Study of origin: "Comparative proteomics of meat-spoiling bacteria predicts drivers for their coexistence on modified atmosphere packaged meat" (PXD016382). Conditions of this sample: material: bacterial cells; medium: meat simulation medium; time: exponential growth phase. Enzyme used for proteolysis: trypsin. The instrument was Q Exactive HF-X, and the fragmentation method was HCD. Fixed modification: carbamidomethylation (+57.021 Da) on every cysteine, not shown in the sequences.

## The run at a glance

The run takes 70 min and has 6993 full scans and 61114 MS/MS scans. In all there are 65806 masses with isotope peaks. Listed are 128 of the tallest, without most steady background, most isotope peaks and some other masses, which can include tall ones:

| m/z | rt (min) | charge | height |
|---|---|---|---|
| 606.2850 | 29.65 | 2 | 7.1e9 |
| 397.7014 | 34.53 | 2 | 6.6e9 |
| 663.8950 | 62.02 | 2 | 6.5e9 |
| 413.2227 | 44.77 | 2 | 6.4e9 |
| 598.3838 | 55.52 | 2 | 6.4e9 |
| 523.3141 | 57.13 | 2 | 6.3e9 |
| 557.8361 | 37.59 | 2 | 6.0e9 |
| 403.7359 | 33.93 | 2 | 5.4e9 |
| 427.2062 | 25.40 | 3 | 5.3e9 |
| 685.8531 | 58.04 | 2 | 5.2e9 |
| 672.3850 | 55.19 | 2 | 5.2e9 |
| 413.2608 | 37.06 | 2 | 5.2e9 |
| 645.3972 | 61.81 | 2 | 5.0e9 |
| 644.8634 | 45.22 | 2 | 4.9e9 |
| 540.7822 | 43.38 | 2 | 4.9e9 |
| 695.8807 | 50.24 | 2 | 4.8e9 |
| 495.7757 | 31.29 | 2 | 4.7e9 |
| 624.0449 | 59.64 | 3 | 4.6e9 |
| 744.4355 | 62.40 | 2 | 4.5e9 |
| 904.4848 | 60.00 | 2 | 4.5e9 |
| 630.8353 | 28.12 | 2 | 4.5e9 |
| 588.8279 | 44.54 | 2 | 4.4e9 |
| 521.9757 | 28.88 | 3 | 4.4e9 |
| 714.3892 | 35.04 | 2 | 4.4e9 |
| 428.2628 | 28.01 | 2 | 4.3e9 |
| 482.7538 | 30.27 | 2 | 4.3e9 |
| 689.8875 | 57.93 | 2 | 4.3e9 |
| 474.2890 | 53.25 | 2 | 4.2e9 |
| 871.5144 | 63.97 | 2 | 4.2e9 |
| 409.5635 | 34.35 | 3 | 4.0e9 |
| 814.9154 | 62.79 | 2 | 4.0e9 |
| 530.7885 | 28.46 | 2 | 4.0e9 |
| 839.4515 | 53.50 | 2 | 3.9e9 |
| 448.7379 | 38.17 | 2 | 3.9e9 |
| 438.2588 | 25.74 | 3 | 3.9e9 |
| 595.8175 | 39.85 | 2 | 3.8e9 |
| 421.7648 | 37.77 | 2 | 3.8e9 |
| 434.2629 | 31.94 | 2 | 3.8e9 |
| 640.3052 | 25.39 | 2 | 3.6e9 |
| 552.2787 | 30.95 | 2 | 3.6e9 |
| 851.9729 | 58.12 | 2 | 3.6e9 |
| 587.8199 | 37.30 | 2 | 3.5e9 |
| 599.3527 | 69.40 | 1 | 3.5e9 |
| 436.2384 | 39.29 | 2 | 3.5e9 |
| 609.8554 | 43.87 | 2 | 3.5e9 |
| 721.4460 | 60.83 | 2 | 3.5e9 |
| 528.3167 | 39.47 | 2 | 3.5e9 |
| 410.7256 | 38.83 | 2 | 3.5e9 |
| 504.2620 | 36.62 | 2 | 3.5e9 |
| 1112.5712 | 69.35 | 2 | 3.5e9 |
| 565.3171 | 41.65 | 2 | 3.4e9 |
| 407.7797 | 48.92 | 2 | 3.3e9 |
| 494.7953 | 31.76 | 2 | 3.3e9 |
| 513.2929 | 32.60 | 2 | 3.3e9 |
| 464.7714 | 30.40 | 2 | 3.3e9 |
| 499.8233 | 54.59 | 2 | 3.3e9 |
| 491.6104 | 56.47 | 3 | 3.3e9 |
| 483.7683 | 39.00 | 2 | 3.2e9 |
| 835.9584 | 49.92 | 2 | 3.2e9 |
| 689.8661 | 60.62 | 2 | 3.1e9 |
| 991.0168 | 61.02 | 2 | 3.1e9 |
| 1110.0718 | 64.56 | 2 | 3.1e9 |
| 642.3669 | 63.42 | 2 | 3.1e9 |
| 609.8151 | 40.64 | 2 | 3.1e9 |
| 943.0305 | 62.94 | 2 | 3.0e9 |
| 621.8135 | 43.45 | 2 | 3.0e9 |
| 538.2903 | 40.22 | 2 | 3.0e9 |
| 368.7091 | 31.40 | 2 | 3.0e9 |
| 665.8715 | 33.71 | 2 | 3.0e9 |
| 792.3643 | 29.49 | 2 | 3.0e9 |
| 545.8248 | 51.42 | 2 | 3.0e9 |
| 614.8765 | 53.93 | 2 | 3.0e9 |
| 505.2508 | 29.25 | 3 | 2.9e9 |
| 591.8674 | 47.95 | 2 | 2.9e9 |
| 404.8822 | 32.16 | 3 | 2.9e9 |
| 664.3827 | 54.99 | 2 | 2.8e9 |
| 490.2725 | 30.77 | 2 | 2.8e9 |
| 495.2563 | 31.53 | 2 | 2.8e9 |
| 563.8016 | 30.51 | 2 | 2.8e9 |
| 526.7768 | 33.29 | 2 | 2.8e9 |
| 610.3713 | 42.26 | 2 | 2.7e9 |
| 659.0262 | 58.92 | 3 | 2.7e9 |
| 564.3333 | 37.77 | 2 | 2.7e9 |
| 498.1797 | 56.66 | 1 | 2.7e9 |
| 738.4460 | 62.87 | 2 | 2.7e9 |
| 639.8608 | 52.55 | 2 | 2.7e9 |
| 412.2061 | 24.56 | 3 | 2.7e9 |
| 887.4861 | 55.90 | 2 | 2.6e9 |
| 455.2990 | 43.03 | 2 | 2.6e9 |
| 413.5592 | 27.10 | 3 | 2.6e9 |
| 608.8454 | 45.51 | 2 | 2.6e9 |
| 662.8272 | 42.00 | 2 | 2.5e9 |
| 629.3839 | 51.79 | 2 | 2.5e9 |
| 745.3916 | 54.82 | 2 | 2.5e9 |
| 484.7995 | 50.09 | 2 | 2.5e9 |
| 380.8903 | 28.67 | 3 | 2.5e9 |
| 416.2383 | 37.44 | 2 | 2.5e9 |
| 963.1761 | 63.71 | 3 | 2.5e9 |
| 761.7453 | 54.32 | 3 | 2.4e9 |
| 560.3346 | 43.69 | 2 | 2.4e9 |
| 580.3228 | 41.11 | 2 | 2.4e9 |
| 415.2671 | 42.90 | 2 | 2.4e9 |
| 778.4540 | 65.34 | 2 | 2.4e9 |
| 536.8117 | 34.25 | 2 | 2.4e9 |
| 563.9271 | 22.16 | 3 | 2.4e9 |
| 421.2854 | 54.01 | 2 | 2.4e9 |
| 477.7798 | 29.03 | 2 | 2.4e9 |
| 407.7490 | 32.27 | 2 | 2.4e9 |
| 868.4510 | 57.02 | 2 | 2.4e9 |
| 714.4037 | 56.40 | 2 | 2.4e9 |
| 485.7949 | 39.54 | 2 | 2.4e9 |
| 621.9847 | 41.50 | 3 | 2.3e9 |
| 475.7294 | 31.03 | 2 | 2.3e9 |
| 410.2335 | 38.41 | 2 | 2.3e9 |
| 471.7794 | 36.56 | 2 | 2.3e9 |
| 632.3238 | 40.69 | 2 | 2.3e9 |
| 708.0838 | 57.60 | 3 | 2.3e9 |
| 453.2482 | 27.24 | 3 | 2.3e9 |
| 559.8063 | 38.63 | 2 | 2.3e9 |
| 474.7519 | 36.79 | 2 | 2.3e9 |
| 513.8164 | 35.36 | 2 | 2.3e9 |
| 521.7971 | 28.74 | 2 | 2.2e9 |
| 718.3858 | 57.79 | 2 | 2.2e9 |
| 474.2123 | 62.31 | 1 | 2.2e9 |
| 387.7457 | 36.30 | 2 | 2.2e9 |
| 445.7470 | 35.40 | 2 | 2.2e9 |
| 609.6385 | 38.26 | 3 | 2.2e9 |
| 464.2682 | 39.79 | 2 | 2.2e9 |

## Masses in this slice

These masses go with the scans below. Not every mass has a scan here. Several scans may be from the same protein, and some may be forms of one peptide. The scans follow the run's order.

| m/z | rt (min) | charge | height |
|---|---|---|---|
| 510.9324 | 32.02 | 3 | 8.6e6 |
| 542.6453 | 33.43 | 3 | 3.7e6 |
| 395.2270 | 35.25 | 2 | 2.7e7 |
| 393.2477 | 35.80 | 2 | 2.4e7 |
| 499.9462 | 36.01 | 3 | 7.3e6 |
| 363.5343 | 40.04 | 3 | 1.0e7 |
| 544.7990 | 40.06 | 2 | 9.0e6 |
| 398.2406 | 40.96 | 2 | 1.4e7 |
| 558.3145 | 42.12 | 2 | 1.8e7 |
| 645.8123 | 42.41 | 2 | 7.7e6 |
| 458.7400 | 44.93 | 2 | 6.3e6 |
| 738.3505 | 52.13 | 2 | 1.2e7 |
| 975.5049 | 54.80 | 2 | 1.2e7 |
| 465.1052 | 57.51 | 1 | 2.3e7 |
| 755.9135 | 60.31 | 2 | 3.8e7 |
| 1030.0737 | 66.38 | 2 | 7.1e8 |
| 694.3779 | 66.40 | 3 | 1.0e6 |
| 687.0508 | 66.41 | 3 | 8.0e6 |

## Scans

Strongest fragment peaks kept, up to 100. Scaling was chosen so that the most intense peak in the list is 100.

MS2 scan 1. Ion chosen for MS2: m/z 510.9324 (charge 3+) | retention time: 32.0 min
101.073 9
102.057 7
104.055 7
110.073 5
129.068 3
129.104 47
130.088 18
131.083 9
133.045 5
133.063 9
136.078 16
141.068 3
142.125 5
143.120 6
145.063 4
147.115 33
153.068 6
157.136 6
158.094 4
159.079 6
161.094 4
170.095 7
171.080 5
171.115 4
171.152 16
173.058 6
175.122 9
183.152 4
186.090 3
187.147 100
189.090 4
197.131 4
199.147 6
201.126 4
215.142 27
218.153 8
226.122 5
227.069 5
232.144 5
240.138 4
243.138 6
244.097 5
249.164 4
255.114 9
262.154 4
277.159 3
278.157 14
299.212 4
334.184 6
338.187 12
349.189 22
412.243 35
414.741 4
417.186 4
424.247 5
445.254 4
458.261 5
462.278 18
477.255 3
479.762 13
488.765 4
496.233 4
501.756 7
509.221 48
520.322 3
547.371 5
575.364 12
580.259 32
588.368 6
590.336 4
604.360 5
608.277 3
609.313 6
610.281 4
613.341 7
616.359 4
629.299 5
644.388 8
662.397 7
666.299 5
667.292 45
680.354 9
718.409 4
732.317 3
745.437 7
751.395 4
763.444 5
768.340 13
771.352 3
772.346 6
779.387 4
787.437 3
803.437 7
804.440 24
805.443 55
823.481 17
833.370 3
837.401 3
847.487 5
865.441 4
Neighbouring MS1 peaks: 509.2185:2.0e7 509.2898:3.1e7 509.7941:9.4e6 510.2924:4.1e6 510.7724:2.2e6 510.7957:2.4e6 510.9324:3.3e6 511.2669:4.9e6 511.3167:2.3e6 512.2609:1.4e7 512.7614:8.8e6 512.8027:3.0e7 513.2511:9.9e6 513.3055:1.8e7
Peak assignments:
175.122,y1
262.154,y2
349.189,y3
509.221,y4
255.114,y4++
580.259,y5
667.292,y6
768.340,y7
299.212,b3
462.278,b4
575.364,b5
662.397,b6
763.444,b7
158.094,y1-NH3
608.277,y11-NH3++
445.254,b4-NH3
644.388,b6-H2O
745.437,b7-H2O
547.371,a5
133.045,Imm-C(cam)
136.078,Imm-Y
Proposed sequence: KGIYISTTSACSSR, probability 0.99
From: Aminotransferase (CKN69_11920, A0A7Z8CWD9)

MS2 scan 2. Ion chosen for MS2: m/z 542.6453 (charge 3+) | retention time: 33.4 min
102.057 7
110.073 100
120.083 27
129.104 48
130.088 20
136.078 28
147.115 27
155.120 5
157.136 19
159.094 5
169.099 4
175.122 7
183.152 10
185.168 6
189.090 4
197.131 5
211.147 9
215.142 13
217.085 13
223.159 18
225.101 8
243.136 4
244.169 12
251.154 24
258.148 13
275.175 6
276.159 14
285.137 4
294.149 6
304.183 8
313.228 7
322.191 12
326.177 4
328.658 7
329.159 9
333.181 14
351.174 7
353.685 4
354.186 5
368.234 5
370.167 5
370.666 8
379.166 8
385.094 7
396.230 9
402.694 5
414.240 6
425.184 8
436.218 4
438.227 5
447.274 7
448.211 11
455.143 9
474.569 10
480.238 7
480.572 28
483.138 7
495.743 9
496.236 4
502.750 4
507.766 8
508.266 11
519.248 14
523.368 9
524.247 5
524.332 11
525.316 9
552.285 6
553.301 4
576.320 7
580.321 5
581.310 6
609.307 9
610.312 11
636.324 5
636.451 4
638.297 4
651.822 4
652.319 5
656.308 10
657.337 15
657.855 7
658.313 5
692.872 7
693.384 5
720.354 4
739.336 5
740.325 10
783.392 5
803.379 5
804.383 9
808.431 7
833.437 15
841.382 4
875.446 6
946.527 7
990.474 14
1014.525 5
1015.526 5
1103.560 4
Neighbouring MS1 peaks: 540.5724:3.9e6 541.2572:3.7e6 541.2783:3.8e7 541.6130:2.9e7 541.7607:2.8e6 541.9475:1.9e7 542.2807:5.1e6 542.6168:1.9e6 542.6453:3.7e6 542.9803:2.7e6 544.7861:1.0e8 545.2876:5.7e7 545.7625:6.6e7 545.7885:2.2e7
Peak assignments:
175.122,y1
447.274,y4
576.320,y5
875.446,y9
438.227,y9++
990.474,y10
495.743,y10++
1103.560,y11
552.285,y11++
692.872,y14++
313.228,b3
523.368,b5
636.451,b6
197.131,b4-NH3++
102.057,Imm-E
Proposed sequence: KLAPLLN(deam)GGGQESGKR, probability 0.90
From: Aminotransferase (CKN69_11920, A0A7Z8CWD9)

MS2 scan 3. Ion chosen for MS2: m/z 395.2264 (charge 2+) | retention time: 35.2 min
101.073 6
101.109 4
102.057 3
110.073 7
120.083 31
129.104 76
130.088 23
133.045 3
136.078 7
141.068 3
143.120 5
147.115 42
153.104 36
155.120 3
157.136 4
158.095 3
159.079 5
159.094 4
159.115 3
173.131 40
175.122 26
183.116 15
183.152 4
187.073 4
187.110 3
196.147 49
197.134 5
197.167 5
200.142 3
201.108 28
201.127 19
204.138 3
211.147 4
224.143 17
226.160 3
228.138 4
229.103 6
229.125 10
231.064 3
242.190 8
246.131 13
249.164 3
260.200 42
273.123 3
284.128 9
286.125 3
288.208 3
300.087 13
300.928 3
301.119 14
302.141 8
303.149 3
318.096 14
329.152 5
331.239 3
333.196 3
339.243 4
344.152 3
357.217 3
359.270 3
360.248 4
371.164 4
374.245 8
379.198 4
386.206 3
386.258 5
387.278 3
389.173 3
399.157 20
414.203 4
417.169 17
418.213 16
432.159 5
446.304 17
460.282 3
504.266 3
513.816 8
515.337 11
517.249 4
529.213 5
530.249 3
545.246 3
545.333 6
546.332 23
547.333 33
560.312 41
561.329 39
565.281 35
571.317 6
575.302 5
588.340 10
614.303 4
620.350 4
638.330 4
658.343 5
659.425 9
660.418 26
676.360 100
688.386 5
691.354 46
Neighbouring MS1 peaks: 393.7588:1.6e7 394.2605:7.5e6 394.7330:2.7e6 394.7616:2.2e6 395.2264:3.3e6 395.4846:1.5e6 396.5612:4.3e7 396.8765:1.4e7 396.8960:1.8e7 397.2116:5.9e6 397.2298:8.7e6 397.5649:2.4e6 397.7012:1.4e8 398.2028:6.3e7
Peak assignments:
147.115,y1
260.200,y2
359.270,y3
446.304,y4
561.329,y5
676.360,y6
229.125,b2
344.152,b3
530.249,b5
129.104,y1-H2O
130.088,y1-NH3
242.190,y2-H2O
658.343,y6-H2O
201.127,a2
284.128,int. DSV-H2O
300.087,int. DDS-H2O
302.141,int. DSV
318.096,int. DDS
417.169,int. DDSV
101.109,Imm-K
Proposed sequence: IDDSVLK, probability 0.99
From: Aminotransferase (CKN69_11920, A0A7Z8CWD9)

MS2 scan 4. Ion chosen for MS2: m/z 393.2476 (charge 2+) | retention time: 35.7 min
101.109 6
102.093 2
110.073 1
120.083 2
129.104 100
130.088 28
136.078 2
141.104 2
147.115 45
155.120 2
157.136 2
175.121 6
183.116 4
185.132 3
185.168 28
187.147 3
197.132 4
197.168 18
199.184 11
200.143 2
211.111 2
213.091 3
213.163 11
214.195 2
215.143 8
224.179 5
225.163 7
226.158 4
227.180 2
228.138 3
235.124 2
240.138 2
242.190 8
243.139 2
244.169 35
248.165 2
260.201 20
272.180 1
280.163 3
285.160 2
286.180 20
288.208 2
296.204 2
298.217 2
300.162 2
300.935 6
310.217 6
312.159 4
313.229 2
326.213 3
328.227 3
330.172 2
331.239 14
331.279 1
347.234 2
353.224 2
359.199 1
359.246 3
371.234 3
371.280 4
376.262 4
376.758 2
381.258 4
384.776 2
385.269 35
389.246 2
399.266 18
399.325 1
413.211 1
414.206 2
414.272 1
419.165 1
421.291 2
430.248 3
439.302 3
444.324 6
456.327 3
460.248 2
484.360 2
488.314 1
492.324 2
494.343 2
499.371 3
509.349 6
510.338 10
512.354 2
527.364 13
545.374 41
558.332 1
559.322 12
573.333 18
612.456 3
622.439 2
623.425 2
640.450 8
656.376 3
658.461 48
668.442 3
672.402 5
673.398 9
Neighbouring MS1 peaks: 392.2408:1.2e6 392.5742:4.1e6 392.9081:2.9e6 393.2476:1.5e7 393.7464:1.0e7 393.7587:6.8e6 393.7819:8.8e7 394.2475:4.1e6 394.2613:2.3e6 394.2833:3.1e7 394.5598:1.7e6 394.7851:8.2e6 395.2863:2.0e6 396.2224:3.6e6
Peak assignments:
147.115,y1
244.169,y2
359.199,y3
460.248,y4
573.333,y5
672.402,y6
213.163,b2
129.104,y1-H2O
130.088,y1-NH3
226.158,y2-H2O
185.168,a2
312.159,int. LTD-H2O
330.172,int. LTD
101.109,Imm-K
Proposed sequence: LVLTDPK, probability 0.99
From: Aminotransferase (CKN69_11920, A0A7Z8CWD9)

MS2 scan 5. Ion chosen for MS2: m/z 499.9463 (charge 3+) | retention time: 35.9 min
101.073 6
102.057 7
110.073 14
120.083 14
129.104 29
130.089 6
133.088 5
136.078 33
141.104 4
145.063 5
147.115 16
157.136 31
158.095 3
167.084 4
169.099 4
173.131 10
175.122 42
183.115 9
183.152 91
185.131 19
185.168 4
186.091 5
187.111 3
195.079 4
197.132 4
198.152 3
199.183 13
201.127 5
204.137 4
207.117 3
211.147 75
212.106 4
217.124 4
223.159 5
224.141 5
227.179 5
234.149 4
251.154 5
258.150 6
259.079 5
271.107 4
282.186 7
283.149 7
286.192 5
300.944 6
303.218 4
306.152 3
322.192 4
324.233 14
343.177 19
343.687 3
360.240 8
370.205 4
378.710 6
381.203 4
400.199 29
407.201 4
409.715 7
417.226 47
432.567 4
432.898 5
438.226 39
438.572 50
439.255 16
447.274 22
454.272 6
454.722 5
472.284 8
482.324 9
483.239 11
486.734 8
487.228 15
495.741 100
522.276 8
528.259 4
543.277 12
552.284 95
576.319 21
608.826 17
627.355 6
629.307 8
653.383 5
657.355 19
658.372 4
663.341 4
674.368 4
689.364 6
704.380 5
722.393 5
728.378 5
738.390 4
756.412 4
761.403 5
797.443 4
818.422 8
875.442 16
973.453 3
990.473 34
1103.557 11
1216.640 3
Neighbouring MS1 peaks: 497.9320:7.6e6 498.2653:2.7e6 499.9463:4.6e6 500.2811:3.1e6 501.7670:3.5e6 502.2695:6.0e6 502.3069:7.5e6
Against scan 2, this peptide measures about 128.10 Da lighter. The peaks in common include that scan's y4, y5, y9, y9++, y10, y10++, y11 and y11++. Moved by the same mass: scan 2's b3 to 185.131 (b2 here).
Peak assignments:
175.122,y1
303.218,y2
360.240,y3
447.274,y4
224.141,y4++
576.319,y5
704.380,y6
761.403,y7
381.203,y7++
818.422,y8
409.715,y8++
875.442,y9
438.226,y9++
990.473,y10
495.741,y10++
1103.557,y11
552.284,y11++
1216.640,y12
608.826,y12++
657.355,y13++
438.572,y13+++
185.131,b2
282.186,b3
158.095,y1-NH3
286.192,y2-NH3
343.687,y6-H2O++
973.453,y10-NH3
486.734,y10-H2O++
487.228,y10-NH3++
543.277,y11-H2O++
157.136,a2
141.104,int. AP-CO
145.063,int. SG
169.099,int. AP
183.152,int. PL-CO
186.091,int. GQ
199.183,int. LL-CO
211.147,int. PL
227.179,int. LL
324.233,int. PLL
101.073,Imm-Q
102.057,Imm-E
Proposed sequence: LAPLLN(deam)GGGQESGKR, probability 0.99
From: Aminotransferase (CKN69_11920, A0A7Z8CWD9)

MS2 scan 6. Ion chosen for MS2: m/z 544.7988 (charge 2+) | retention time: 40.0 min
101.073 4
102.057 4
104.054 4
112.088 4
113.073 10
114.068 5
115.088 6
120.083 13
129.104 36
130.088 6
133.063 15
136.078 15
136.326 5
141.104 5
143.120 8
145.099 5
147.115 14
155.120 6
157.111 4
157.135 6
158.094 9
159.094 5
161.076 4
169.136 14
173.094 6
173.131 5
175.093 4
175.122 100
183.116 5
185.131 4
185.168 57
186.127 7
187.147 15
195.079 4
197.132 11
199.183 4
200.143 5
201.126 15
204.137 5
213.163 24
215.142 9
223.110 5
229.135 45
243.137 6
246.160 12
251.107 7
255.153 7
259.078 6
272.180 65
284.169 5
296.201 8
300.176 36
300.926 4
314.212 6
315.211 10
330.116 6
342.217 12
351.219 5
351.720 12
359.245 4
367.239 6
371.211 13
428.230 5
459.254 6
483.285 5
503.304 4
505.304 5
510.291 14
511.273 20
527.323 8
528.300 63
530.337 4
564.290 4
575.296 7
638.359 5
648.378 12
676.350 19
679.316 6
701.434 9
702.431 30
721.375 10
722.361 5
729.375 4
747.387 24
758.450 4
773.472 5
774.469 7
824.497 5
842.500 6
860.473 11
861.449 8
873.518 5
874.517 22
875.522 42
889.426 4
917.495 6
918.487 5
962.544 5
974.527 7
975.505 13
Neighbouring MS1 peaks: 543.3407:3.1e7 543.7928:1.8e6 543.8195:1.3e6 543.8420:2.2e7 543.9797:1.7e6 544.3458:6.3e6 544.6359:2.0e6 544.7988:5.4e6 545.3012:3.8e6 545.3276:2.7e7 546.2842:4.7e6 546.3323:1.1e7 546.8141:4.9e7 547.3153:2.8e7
Peak assignments:
147.115,y1
428.230,y4
575.296,y5
676.350,y6
747.387,y7
860.473,y8
975.505,y9
129.104,y1-H2O
130.088,y1-NH3
729.375,y7-H2O
201.126,a2
314.212,a3
120.083,Imm-F
Proposed sequence: IDIATFSGHK, probability 0.90
From: Aminotransferase (CKN69_11920, A0A7Z8CWD9)

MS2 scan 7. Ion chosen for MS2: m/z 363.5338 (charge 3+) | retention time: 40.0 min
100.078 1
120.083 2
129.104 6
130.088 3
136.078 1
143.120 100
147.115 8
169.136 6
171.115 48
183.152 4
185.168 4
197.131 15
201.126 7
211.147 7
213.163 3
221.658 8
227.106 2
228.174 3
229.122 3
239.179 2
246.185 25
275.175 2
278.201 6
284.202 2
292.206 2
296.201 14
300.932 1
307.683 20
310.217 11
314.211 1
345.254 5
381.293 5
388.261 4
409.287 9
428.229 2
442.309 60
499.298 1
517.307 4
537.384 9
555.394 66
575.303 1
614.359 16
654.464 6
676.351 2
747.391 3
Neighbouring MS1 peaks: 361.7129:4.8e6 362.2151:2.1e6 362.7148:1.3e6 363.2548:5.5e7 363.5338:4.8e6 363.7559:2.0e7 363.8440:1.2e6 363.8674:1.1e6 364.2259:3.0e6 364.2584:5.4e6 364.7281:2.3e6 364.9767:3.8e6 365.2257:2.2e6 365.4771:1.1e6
The same neutral mass as scan 6, in a different charge state and at about the same time. Shared peaks include scan 6's y1, y4, y5, y6 and y7.
Peak assignments:
147.115,y1
428.229,y4
575.303,y5
676.351,y6
747.391,y7
229.122,b2
129.104,y1-H2O
130.088,y1-NH3
201.126,a2
314.211,a3
120.083,Imm-F
Proposed sequence: IDIATFSGHK, probability 0.90
From: Aminotransferase (CKN69_11920, A0A7Z8CWD9)
Likely also present: AVLPVVK, 2+, precursor 363.26. Ions: b2 171.115, y2 246.185, b3 284.202, y3 345.254, y4 442.309, y5 555.394, y6 654.464

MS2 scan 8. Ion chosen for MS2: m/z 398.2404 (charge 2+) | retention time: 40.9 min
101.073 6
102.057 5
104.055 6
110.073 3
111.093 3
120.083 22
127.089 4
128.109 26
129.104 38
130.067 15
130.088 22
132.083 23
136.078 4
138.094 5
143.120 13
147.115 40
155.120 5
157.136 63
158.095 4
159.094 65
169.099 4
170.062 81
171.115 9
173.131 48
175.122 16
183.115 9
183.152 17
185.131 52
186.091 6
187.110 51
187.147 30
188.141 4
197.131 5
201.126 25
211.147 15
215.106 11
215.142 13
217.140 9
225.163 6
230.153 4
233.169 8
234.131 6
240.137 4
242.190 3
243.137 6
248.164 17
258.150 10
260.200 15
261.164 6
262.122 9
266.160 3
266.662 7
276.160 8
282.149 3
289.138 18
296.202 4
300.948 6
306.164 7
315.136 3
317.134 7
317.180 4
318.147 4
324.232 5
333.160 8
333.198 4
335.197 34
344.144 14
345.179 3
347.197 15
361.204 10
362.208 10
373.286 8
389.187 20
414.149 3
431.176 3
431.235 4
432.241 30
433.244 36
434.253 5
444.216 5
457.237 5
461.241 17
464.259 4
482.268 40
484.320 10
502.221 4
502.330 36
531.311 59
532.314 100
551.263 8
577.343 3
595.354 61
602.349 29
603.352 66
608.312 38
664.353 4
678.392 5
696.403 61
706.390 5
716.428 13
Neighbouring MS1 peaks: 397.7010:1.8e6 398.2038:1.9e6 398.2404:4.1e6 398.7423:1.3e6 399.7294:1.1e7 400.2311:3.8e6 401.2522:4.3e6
Peak assignments:
147.115,y1
248.164,y2
335.197,y3
482.268,y4
595.354,y5
696.403,y6
201.126,b2
129.104,y1-H2O
130.088,y1-NH3
230.153,y2-H2O
464.259,y4-H2O
577.343,y5-H2O
678.392,y6-H2O
183.115,b2-H2O
296.202,b3-H2O
173.131,a2
120.083,Imm-F
Proposed sequence: VTLFSTK, probability 0.99
From: Aminotransferase (CKN69_11920, A0A7Z8CWD9)

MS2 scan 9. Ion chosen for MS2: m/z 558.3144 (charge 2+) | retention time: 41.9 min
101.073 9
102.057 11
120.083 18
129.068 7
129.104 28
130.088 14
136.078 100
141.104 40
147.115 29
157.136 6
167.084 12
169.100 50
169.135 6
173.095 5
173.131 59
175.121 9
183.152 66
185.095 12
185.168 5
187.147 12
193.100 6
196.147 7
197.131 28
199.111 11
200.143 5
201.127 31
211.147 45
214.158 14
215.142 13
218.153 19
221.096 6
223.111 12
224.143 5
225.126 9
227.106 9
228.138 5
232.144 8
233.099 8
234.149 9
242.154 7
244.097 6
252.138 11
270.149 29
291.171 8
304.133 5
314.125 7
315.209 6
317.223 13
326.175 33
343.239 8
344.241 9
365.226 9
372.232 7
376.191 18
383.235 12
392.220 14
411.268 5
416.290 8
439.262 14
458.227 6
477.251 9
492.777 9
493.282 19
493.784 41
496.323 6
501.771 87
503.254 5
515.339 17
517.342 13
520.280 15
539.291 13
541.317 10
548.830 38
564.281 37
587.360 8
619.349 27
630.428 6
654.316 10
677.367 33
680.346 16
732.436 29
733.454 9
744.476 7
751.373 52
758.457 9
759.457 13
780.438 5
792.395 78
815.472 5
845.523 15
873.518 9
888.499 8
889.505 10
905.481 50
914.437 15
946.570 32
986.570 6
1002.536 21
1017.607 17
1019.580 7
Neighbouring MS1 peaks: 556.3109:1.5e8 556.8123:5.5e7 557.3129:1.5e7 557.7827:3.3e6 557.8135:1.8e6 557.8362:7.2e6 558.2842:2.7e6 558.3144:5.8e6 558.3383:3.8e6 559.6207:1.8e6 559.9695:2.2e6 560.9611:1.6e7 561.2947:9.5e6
Peak assignments:
175.121,y1
477.251,y4
564.281,y5
677.367,y6
792.395,y7
905.481,y8
1002.536,y9
501.771,y9++
211.147,b2
439.262,b4
183.152,a2
411.268,a4
326.175,int. PLD
Proposed sequence: IPLDLSTNSR, probability 0.99
From: Aminotransferase (CKN69_11920, A0A7Z8CWD9)
Likely also present: QLENLTVVAK, 2+, precursor 557.84. Ions: y1 147.115, y2 218.153, b2 242.154, y3 317.223, y4 416.290, y5 517.342, y6 630.428, y7 744.476, y8 873.518

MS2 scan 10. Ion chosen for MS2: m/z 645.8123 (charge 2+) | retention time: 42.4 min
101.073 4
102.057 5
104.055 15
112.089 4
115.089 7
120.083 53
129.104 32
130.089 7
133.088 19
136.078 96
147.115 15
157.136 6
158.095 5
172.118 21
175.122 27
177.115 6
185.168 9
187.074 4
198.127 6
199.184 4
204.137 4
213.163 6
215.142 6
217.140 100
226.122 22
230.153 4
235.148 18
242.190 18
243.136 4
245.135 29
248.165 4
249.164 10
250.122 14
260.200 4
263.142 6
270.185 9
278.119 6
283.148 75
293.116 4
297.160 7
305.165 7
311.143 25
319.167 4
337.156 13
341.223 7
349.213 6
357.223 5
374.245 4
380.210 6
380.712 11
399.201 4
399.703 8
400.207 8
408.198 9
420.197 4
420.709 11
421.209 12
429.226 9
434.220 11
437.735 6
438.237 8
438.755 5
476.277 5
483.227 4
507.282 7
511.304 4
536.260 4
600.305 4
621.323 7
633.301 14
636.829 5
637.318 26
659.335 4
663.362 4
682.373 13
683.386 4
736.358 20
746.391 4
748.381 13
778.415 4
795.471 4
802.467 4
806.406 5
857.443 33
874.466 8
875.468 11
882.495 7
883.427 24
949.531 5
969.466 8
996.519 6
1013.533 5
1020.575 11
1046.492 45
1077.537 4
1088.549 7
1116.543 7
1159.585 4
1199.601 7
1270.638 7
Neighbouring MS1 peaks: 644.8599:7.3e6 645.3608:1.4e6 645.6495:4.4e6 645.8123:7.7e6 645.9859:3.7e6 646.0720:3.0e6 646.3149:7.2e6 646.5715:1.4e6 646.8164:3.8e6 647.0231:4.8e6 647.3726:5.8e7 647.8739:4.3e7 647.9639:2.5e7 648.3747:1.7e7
Peak assignments:
147.115,y1
248.165,y2
349.213,y3
507.282,y5
621.323,y6
736.358,y7
883.427,y8
1046.492,y9
1159.585,y10
245.135,b2
408.198,b3
129.104,y1-H2O
130.089,y1-NH3
230.153,y2-H2O
217.140,a2
380.210,a3
104.055,Imm-M
120.083,Imm-F
136.078,Imm-Y
Proposed sequence: MIYFDNSATTK, probability 0.99
From: Aminotransferase (CKN69_11920, A0A7Z8CWD9)
Likely also present: FYEPQAGEMSIGNHNLK, 3+, precursor 645.65. Ions: y2 260.200, b2 311.143, y3 374.245, y4 511.304, y6 682.373, y8 882.495, y9 1013.533, y11 1199.601, y12 1270.638

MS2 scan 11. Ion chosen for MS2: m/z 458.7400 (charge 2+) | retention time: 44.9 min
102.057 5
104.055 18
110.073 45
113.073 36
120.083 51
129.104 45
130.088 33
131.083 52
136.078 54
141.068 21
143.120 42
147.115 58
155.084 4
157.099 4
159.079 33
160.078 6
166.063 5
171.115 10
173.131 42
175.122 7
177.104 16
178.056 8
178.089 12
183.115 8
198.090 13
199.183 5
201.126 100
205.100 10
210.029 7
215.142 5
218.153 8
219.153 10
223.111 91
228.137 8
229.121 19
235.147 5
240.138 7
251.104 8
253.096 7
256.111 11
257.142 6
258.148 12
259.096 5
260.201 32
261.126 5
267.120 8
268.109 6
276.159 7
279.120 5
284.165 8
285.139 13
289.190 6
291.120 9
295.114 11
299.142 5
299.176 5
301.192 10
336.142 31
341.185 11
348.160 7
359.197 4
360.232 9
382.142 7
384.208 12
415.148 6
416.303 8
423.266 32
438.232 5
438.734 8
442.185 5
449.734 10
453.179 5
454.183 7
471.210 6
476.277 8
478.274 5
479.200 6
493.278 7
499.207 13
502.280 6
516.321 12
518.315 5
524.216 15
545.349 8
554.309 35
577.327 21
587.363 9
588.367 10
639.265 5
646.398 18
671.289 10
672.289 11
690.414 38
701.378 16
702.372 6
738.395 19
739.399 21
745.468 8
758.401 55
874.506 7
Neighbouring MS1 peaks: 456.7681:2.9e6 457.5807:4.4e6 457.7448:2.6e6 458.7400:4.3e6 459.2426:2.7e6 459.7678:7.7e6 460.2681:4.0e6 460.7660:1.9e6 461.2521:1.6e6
Peak assignments:
147.115,y1
260.201,y2
423.266,y3
554.309,y4
701.378,y5
758.401,y6
159.079,b2
129.104,y1-H2O
130.088,y1-NH3
141.068,b2-H2O
198.090,b3-H2O
639.265,b6-H2O
131.083,a2
449.734,parent-H2O++
336.142,int. GFM
442.185,int. FMY
499.207,int. GFMY
104.055,Imm-M
120.083,Imm-F
136.078,Imm-Y
Proposed sequence: GTGFMYLK, probability 0.99
From: Aminotransferase (CKN69_11920, A0A7Z8CWD9)
Likely also present: DHEAAFLAGVAAAK, 3+, precursor 457.58. Ions: y2 218.153, b2 253.096, y3 289.190, y4 360.232, b3 382.142, b4 453.179, y6 516.321, b5 524.216, y7 587.363, b6 671.289

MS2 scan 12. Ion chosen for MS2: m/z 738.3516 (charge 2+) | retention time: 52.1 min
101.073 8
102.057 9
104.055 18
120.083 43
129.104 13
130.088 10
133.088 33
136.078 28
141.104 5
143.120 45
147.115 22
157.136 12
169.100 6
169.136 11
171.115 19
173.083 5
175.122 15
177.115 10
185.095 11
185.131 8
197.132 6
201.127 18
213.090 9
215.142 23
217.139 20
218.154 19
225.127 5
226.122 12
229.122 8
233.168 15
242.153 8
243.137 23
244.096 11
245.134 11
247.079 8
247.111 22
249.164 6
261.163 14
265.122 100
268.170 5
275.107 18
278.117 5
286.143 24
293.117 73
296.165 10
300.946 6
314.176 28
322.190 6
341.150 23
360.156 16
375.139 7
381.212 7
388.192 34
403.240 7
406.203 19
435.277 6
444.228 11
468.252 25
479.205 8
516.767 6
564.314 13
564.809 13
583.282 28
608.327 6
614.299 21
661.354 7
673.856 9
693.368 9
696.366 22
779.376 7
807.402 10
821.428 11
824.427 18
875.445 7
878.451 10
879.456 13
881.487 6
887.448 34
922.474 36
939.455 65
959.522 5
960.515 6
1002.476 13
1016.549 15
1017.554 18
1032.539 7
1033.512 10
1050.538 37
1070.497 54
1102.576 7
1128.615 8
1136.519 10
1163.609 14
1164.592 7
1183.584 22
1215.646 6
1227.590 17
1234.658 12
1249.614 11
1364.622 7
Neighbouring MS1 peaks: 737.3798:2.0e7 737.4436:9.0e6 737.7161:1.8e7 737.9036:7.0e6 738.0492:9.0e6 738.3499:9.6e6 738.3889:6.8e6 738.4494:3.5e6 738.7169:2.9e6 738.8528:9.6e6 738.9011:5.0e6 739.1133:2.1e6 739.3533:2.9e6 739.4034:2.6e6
Peak assignments:
147.115,y1
218.154,y2
468.252,y4
583.282,y5
696.366,y6
824.427,y7
939.455,y8
1070.497,y9
1183.584,y10
293.117,b2
406.203,b3
129.104,y1-H2O
130.088,y1-NH3
201.127,y2-NH3
807.402,y7-NH3
275.107,b2-H2O
388.192,b3-H2O
102.057,a1
265.122,a2
375.139,int. MDQ
101.073,Imm-Q
104.055,Imm-M
136.078,Imm-Y
Proposed sequence: EYLMDQLDSYAK, probability 0.99
From: Aminotransferase (CKN69_11920, A0A7Z8CWD9)
Likely also present: ELAIQTQEELFR, 2+, precursor 738.90. Ions: y1 175.122, b2 243.137, b3 314.176, y2 322.190, y3 435.277, y5 693.368, y6 821.428, y7 922.474, y8 1050.538, y10 1234.658

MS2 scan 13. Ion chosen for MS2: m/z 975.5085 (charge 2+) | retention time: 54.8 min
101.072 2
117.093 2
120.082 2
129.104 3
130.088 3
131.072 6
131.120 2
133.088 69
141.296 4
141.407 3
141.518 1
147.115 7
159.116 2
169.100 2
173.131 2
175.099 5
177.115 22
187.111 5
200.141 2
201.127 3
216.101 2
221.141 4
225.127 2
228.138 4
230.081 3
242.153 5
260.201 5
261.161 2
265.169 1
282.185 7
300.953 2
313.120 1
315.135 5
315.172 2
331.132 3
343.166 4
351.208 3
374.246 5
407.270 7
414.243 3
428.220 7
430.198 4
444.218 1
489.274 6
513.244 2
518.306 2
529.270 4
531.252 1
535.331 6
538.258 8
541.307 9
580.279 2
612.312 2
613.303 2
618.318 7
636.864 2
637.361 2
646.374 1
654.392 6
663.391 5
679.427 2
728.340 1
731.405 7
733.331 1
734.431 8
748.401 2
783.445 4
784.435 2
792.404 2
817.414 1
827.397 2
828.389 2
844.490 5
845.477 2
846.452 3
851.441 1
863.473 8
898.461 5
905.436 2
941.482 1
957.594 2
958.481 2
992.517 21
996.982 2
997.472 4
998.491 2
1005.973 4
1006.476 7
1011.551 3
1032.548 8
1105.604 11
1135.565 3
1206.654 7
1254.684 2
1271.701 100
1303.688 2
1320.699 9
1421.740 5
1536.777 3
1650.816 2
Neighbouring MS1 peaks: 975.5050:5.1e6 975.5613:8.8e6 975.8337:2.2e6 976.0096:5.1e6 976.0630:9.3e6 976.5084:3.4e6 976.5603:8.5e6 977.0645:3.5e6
Peak assignments:
147.115,y1
260.201,y2
407.270,y3
535.331,y4
663.391,y5
734.431,y6
863.473,y7
992.517,y8
1105.604,y9
1206.654,y10
1320.699,y11
1421.740,y12
1536.777,y13
1650.816,y14
187.111,b2
414.243,b4
529.270,b5
129.104,y1-H2O
130.088,y1-NH3
518.306,y4-NH3
846.452,y7-NH3
169.100,b2-H2O
282.185,b3-H2O
612.312,b6-H2O
827.397,b8-H2O
828.389,b8-NH3
159.116,a2
313.120,int. NDT-H2O
315.172,int. SLN
331.132,int. NDT
343.166,int. LND
430.198,int. SLND
444.218,int. LNDT
101.072,Imm-Q
120.082,Imm-F
Proposed sequence: VSLNDTNTIEEAQQFIK, probability 0.99
From: Aminotransferase (CKN69_11920, A0A7Z8CWD9)

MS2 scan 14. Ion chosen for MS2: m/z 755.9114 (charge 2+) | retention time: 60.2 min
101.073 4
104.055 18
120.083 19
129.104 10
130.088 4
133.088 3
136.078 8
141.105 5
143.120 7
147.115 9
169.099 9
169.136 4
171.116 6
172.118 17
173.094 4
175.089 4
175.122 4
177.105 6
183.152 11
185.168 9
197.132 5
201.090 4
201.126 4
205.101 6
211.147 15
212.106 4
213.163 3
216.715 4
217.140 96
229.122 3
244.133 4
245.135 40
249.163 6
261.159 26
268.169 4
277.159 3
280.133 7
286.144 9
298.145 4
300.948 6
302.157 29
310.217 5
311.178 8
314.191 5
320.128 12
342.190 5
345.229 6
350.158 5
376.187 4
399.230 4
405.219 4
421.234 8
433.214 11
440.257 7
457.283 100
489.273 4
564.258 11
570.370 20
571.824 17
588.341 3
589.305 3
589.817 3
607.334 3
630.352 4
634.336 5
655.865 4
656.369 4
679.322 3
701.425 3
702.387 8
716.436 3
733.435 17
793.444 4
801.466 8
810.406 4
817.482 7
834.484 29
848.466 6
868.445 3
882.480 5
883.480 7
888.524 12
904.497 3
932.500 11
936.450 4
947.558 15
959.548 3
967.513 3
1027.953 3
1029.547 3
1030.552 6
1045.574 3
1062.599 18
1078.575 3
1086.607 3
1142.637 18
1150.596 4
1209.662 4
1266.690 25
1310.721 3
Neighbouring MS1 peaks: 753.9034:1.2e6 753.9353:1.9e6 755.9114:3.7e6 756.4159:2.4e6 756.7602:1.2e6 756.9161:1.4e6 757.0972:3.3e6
Peak assignments:
147.115,y1
261.159,y2
457.283,y4
570.370,y5
733.435,y6
834.484,y7
1062.599,y9
1209.662,y10
1266.690,y11
245.135,b2
302.157,b3
564.258,b5
129.104,y1-H2O
130.088,y1-NH3
244.133,y2-NH3
440.257,y4-NH3
1045.574,y9-NH3
217.140,a2
143.120,int. LG-CO
169.136,int. PV-CO
171.116,int. LG
177.105,int. GF-CO
183.152,int. LP-CO
197.132,int. PV
201.126,int. DI-CO
205.101,int. GF
211.147,int. LP
229.122,int. DI
249.163,int. YL-CO
277.159,int. YL
310.217,int. LPV
311.178,int. PVN
320.128,int. GFD
433.214,int. LGFD
104.055,Imm-M
120.083,Imm-F
136.078,Imm-Y
Proposed sequence: MLGFDITYLPVNK, probability 0.99
From: Aminotransferase (CKN69_11920, A0A7Z8CWD9)

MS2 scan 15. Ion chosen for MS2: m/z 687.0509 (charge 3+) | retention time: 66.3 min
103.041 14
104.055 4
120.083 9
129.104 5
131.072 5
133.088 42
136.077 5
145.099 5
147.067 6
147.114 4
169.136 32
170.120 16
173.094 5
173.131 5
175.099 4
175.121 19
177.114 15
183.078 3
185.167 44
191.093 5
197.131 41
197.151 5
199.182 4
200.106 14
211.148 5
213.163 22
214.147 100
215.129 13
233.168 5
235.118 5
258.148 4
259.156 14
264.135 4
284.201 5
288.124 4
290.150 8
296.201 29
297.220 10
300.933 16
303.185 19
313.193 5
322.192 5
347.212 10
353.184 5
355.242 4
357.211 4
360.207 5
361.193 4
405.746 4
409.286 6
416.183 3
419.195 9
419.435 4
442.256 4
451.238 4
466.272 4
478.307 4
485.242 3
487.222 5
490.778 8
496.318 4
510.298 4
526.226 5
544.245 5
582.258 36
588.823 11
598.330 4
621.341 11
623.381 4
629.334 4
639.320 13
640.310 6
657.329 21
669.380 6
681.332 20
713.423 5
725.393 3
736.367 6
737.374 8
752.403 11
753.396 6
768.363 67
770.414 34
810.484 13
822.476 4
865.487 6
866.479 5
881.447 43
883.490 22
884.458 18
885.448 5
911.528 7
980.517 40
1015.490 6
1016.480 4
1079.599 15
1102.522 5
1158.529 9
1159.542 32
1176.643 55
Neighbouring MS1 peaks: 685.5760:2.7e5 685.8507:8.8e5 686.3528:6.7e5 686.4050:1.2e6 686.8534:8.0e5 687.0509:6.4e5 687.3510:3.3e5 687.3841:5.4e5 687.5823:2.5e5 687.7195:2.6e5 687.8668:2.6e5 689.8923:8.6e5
Peak assignments:
175.121,y1
290.150,y2
419.195,y3
582.258,y4
681.332,y5
768.363,y6
881.447,y7
980.517,y8
1079.599,y9
1176.643,y10
588.823,y10++
822.476,y15++
173.094,b2
288.124,b3
416.183,b4
487.222,b5
544.245,b6
657.329,b7
770.414,b8
883.490,b9
526.226,b6-H2O
639.320,b7-H2O
640.310,b7-NH3
752.403,b8-H2O
753.396,b8-NH3
865.487,b9-H2O
866.479,b9-NH3
145.099,a2
629.334,a7
284.201,int. GLI
296.201,int. PVV
409.286,int. IPVV
496.318,int. PVVIS
136.077,Imm-Y
Proposed sequence: TADQAGLIIPVVISVYEDR, probability 0.99
From: Large ribosomal subunit protein uL11 (rplK, A0A4V3J033)

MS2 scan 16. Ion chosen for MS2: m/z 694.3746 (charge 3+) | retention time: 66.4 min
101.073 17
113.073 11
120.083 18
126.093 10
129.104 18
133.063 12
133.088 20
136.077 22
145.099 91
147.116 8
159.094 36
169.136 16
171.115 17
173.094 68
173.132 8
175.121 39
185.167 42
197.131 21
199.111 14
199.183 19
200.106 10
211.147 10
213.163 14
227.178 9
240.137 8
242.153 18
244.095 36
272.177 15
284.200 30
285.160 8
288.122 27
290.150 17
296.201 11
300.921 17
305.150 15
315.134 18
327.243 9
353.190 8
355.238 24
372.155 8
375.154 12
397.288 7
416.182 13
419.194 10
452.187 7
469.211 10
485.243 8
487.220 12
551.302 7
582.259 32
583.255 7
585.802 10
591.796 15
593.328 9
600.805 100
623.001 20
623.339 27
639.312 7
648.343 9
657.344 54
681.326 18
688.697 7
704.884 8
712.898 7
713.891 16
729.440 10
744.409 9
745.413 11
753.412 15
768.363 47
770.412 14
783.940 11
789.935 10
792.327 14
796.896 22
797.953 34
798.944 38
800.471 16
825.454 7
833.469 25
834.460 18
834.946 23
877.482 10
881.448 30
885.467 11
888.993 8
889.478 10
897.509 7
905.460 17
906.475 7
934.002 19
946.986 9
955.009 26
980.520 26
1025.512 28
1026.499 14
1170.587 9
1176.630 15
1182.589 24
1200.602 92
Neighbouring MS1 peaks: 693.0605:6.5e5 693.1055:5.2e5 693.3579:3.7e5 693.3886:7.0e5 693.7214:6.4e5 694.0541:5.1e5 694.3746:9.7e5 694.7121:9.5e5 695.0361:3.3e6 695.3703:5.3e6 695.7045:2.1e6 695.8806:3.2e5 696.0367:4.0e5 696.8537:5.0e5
Peak assignments: none made
Proposed sequence: no peptide assigned

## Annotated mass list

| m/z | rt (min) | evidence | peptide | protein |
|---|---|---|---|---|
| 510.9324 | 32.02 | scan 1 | KGIYISTTSACSSR | Aminotransferase (A0A7Z8CWD9) |
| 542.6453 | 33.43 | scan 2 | KLAPLLN(deam)GGGQESGKR | Aminotransferase (A0A7Z8CWD9) |
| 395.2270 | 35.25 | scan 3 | IDDSVLK | Aminotransferase (A0A7Z8CWD9) |
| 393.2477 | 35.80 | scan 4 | LVLTDPK | Aminotransferase (A0A7Z8CWD9) |
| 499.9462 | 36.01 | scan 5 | LAPLLN(deam)GGGQESGKR | Aminotransferase (A0A7Z8CWD9) |
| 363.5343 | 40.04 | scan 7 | IDIATFSGHK | Aminotransferase (A0A7Z8CWD9) |
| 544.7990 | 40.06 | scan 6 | IDIATFSGHK | Aminotransferase (A0A7Z8CWD9) |
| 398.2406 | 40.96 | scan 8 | VTLFSTK | Aminotransferase (A0A7Z8CWD9) |
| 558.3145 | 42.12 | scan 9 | IPLDLSTNSR | Aminotransferase (A0A7Z8CWD9) |
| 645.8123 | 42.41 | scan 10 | MIYFDNSATTK | Aminotransferase (A0A7Z8CWD9) |
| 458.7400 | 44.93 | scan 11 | GTGFMYLK | Aminotransferase (A0A7Z8CWD9) |
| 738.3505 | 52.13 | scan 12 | EYLMDQLDSYAK | Aminotransferase (A0A7Z8CWD9) |
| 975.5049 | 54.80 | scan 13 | VSLNDTNTIEEAQQFIK | Aminotransferase (A0A7Z8CWD9) |
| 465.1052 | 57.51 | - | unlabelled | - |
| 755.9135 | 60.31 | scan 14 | MLGFDITYLPVNK | Aminotransferase (A0A7Z8CWD9) |
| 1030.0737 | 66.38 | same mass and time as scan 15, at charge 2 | TADQAGLIIPVVISVYEDR | rplK |
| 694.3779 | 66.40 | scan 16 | unlabelled | - |
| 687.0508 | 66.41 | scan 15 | TADQAGLIIPVVISVYEDR | rplK |

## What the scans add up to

- Scans 1, 2, 3, 4, 5, 6, 7, 8, 9, 10, 11, 12, 13 and 14: 13 peptides of Aminotransferase (CKN69_11920, A0A7Z8CWD9). These scans cover residues 1-18, 110-122, 183-202, 208-215, 219-234, 252-258, 269-287, 313-326 and 350-366 of its 379 residues.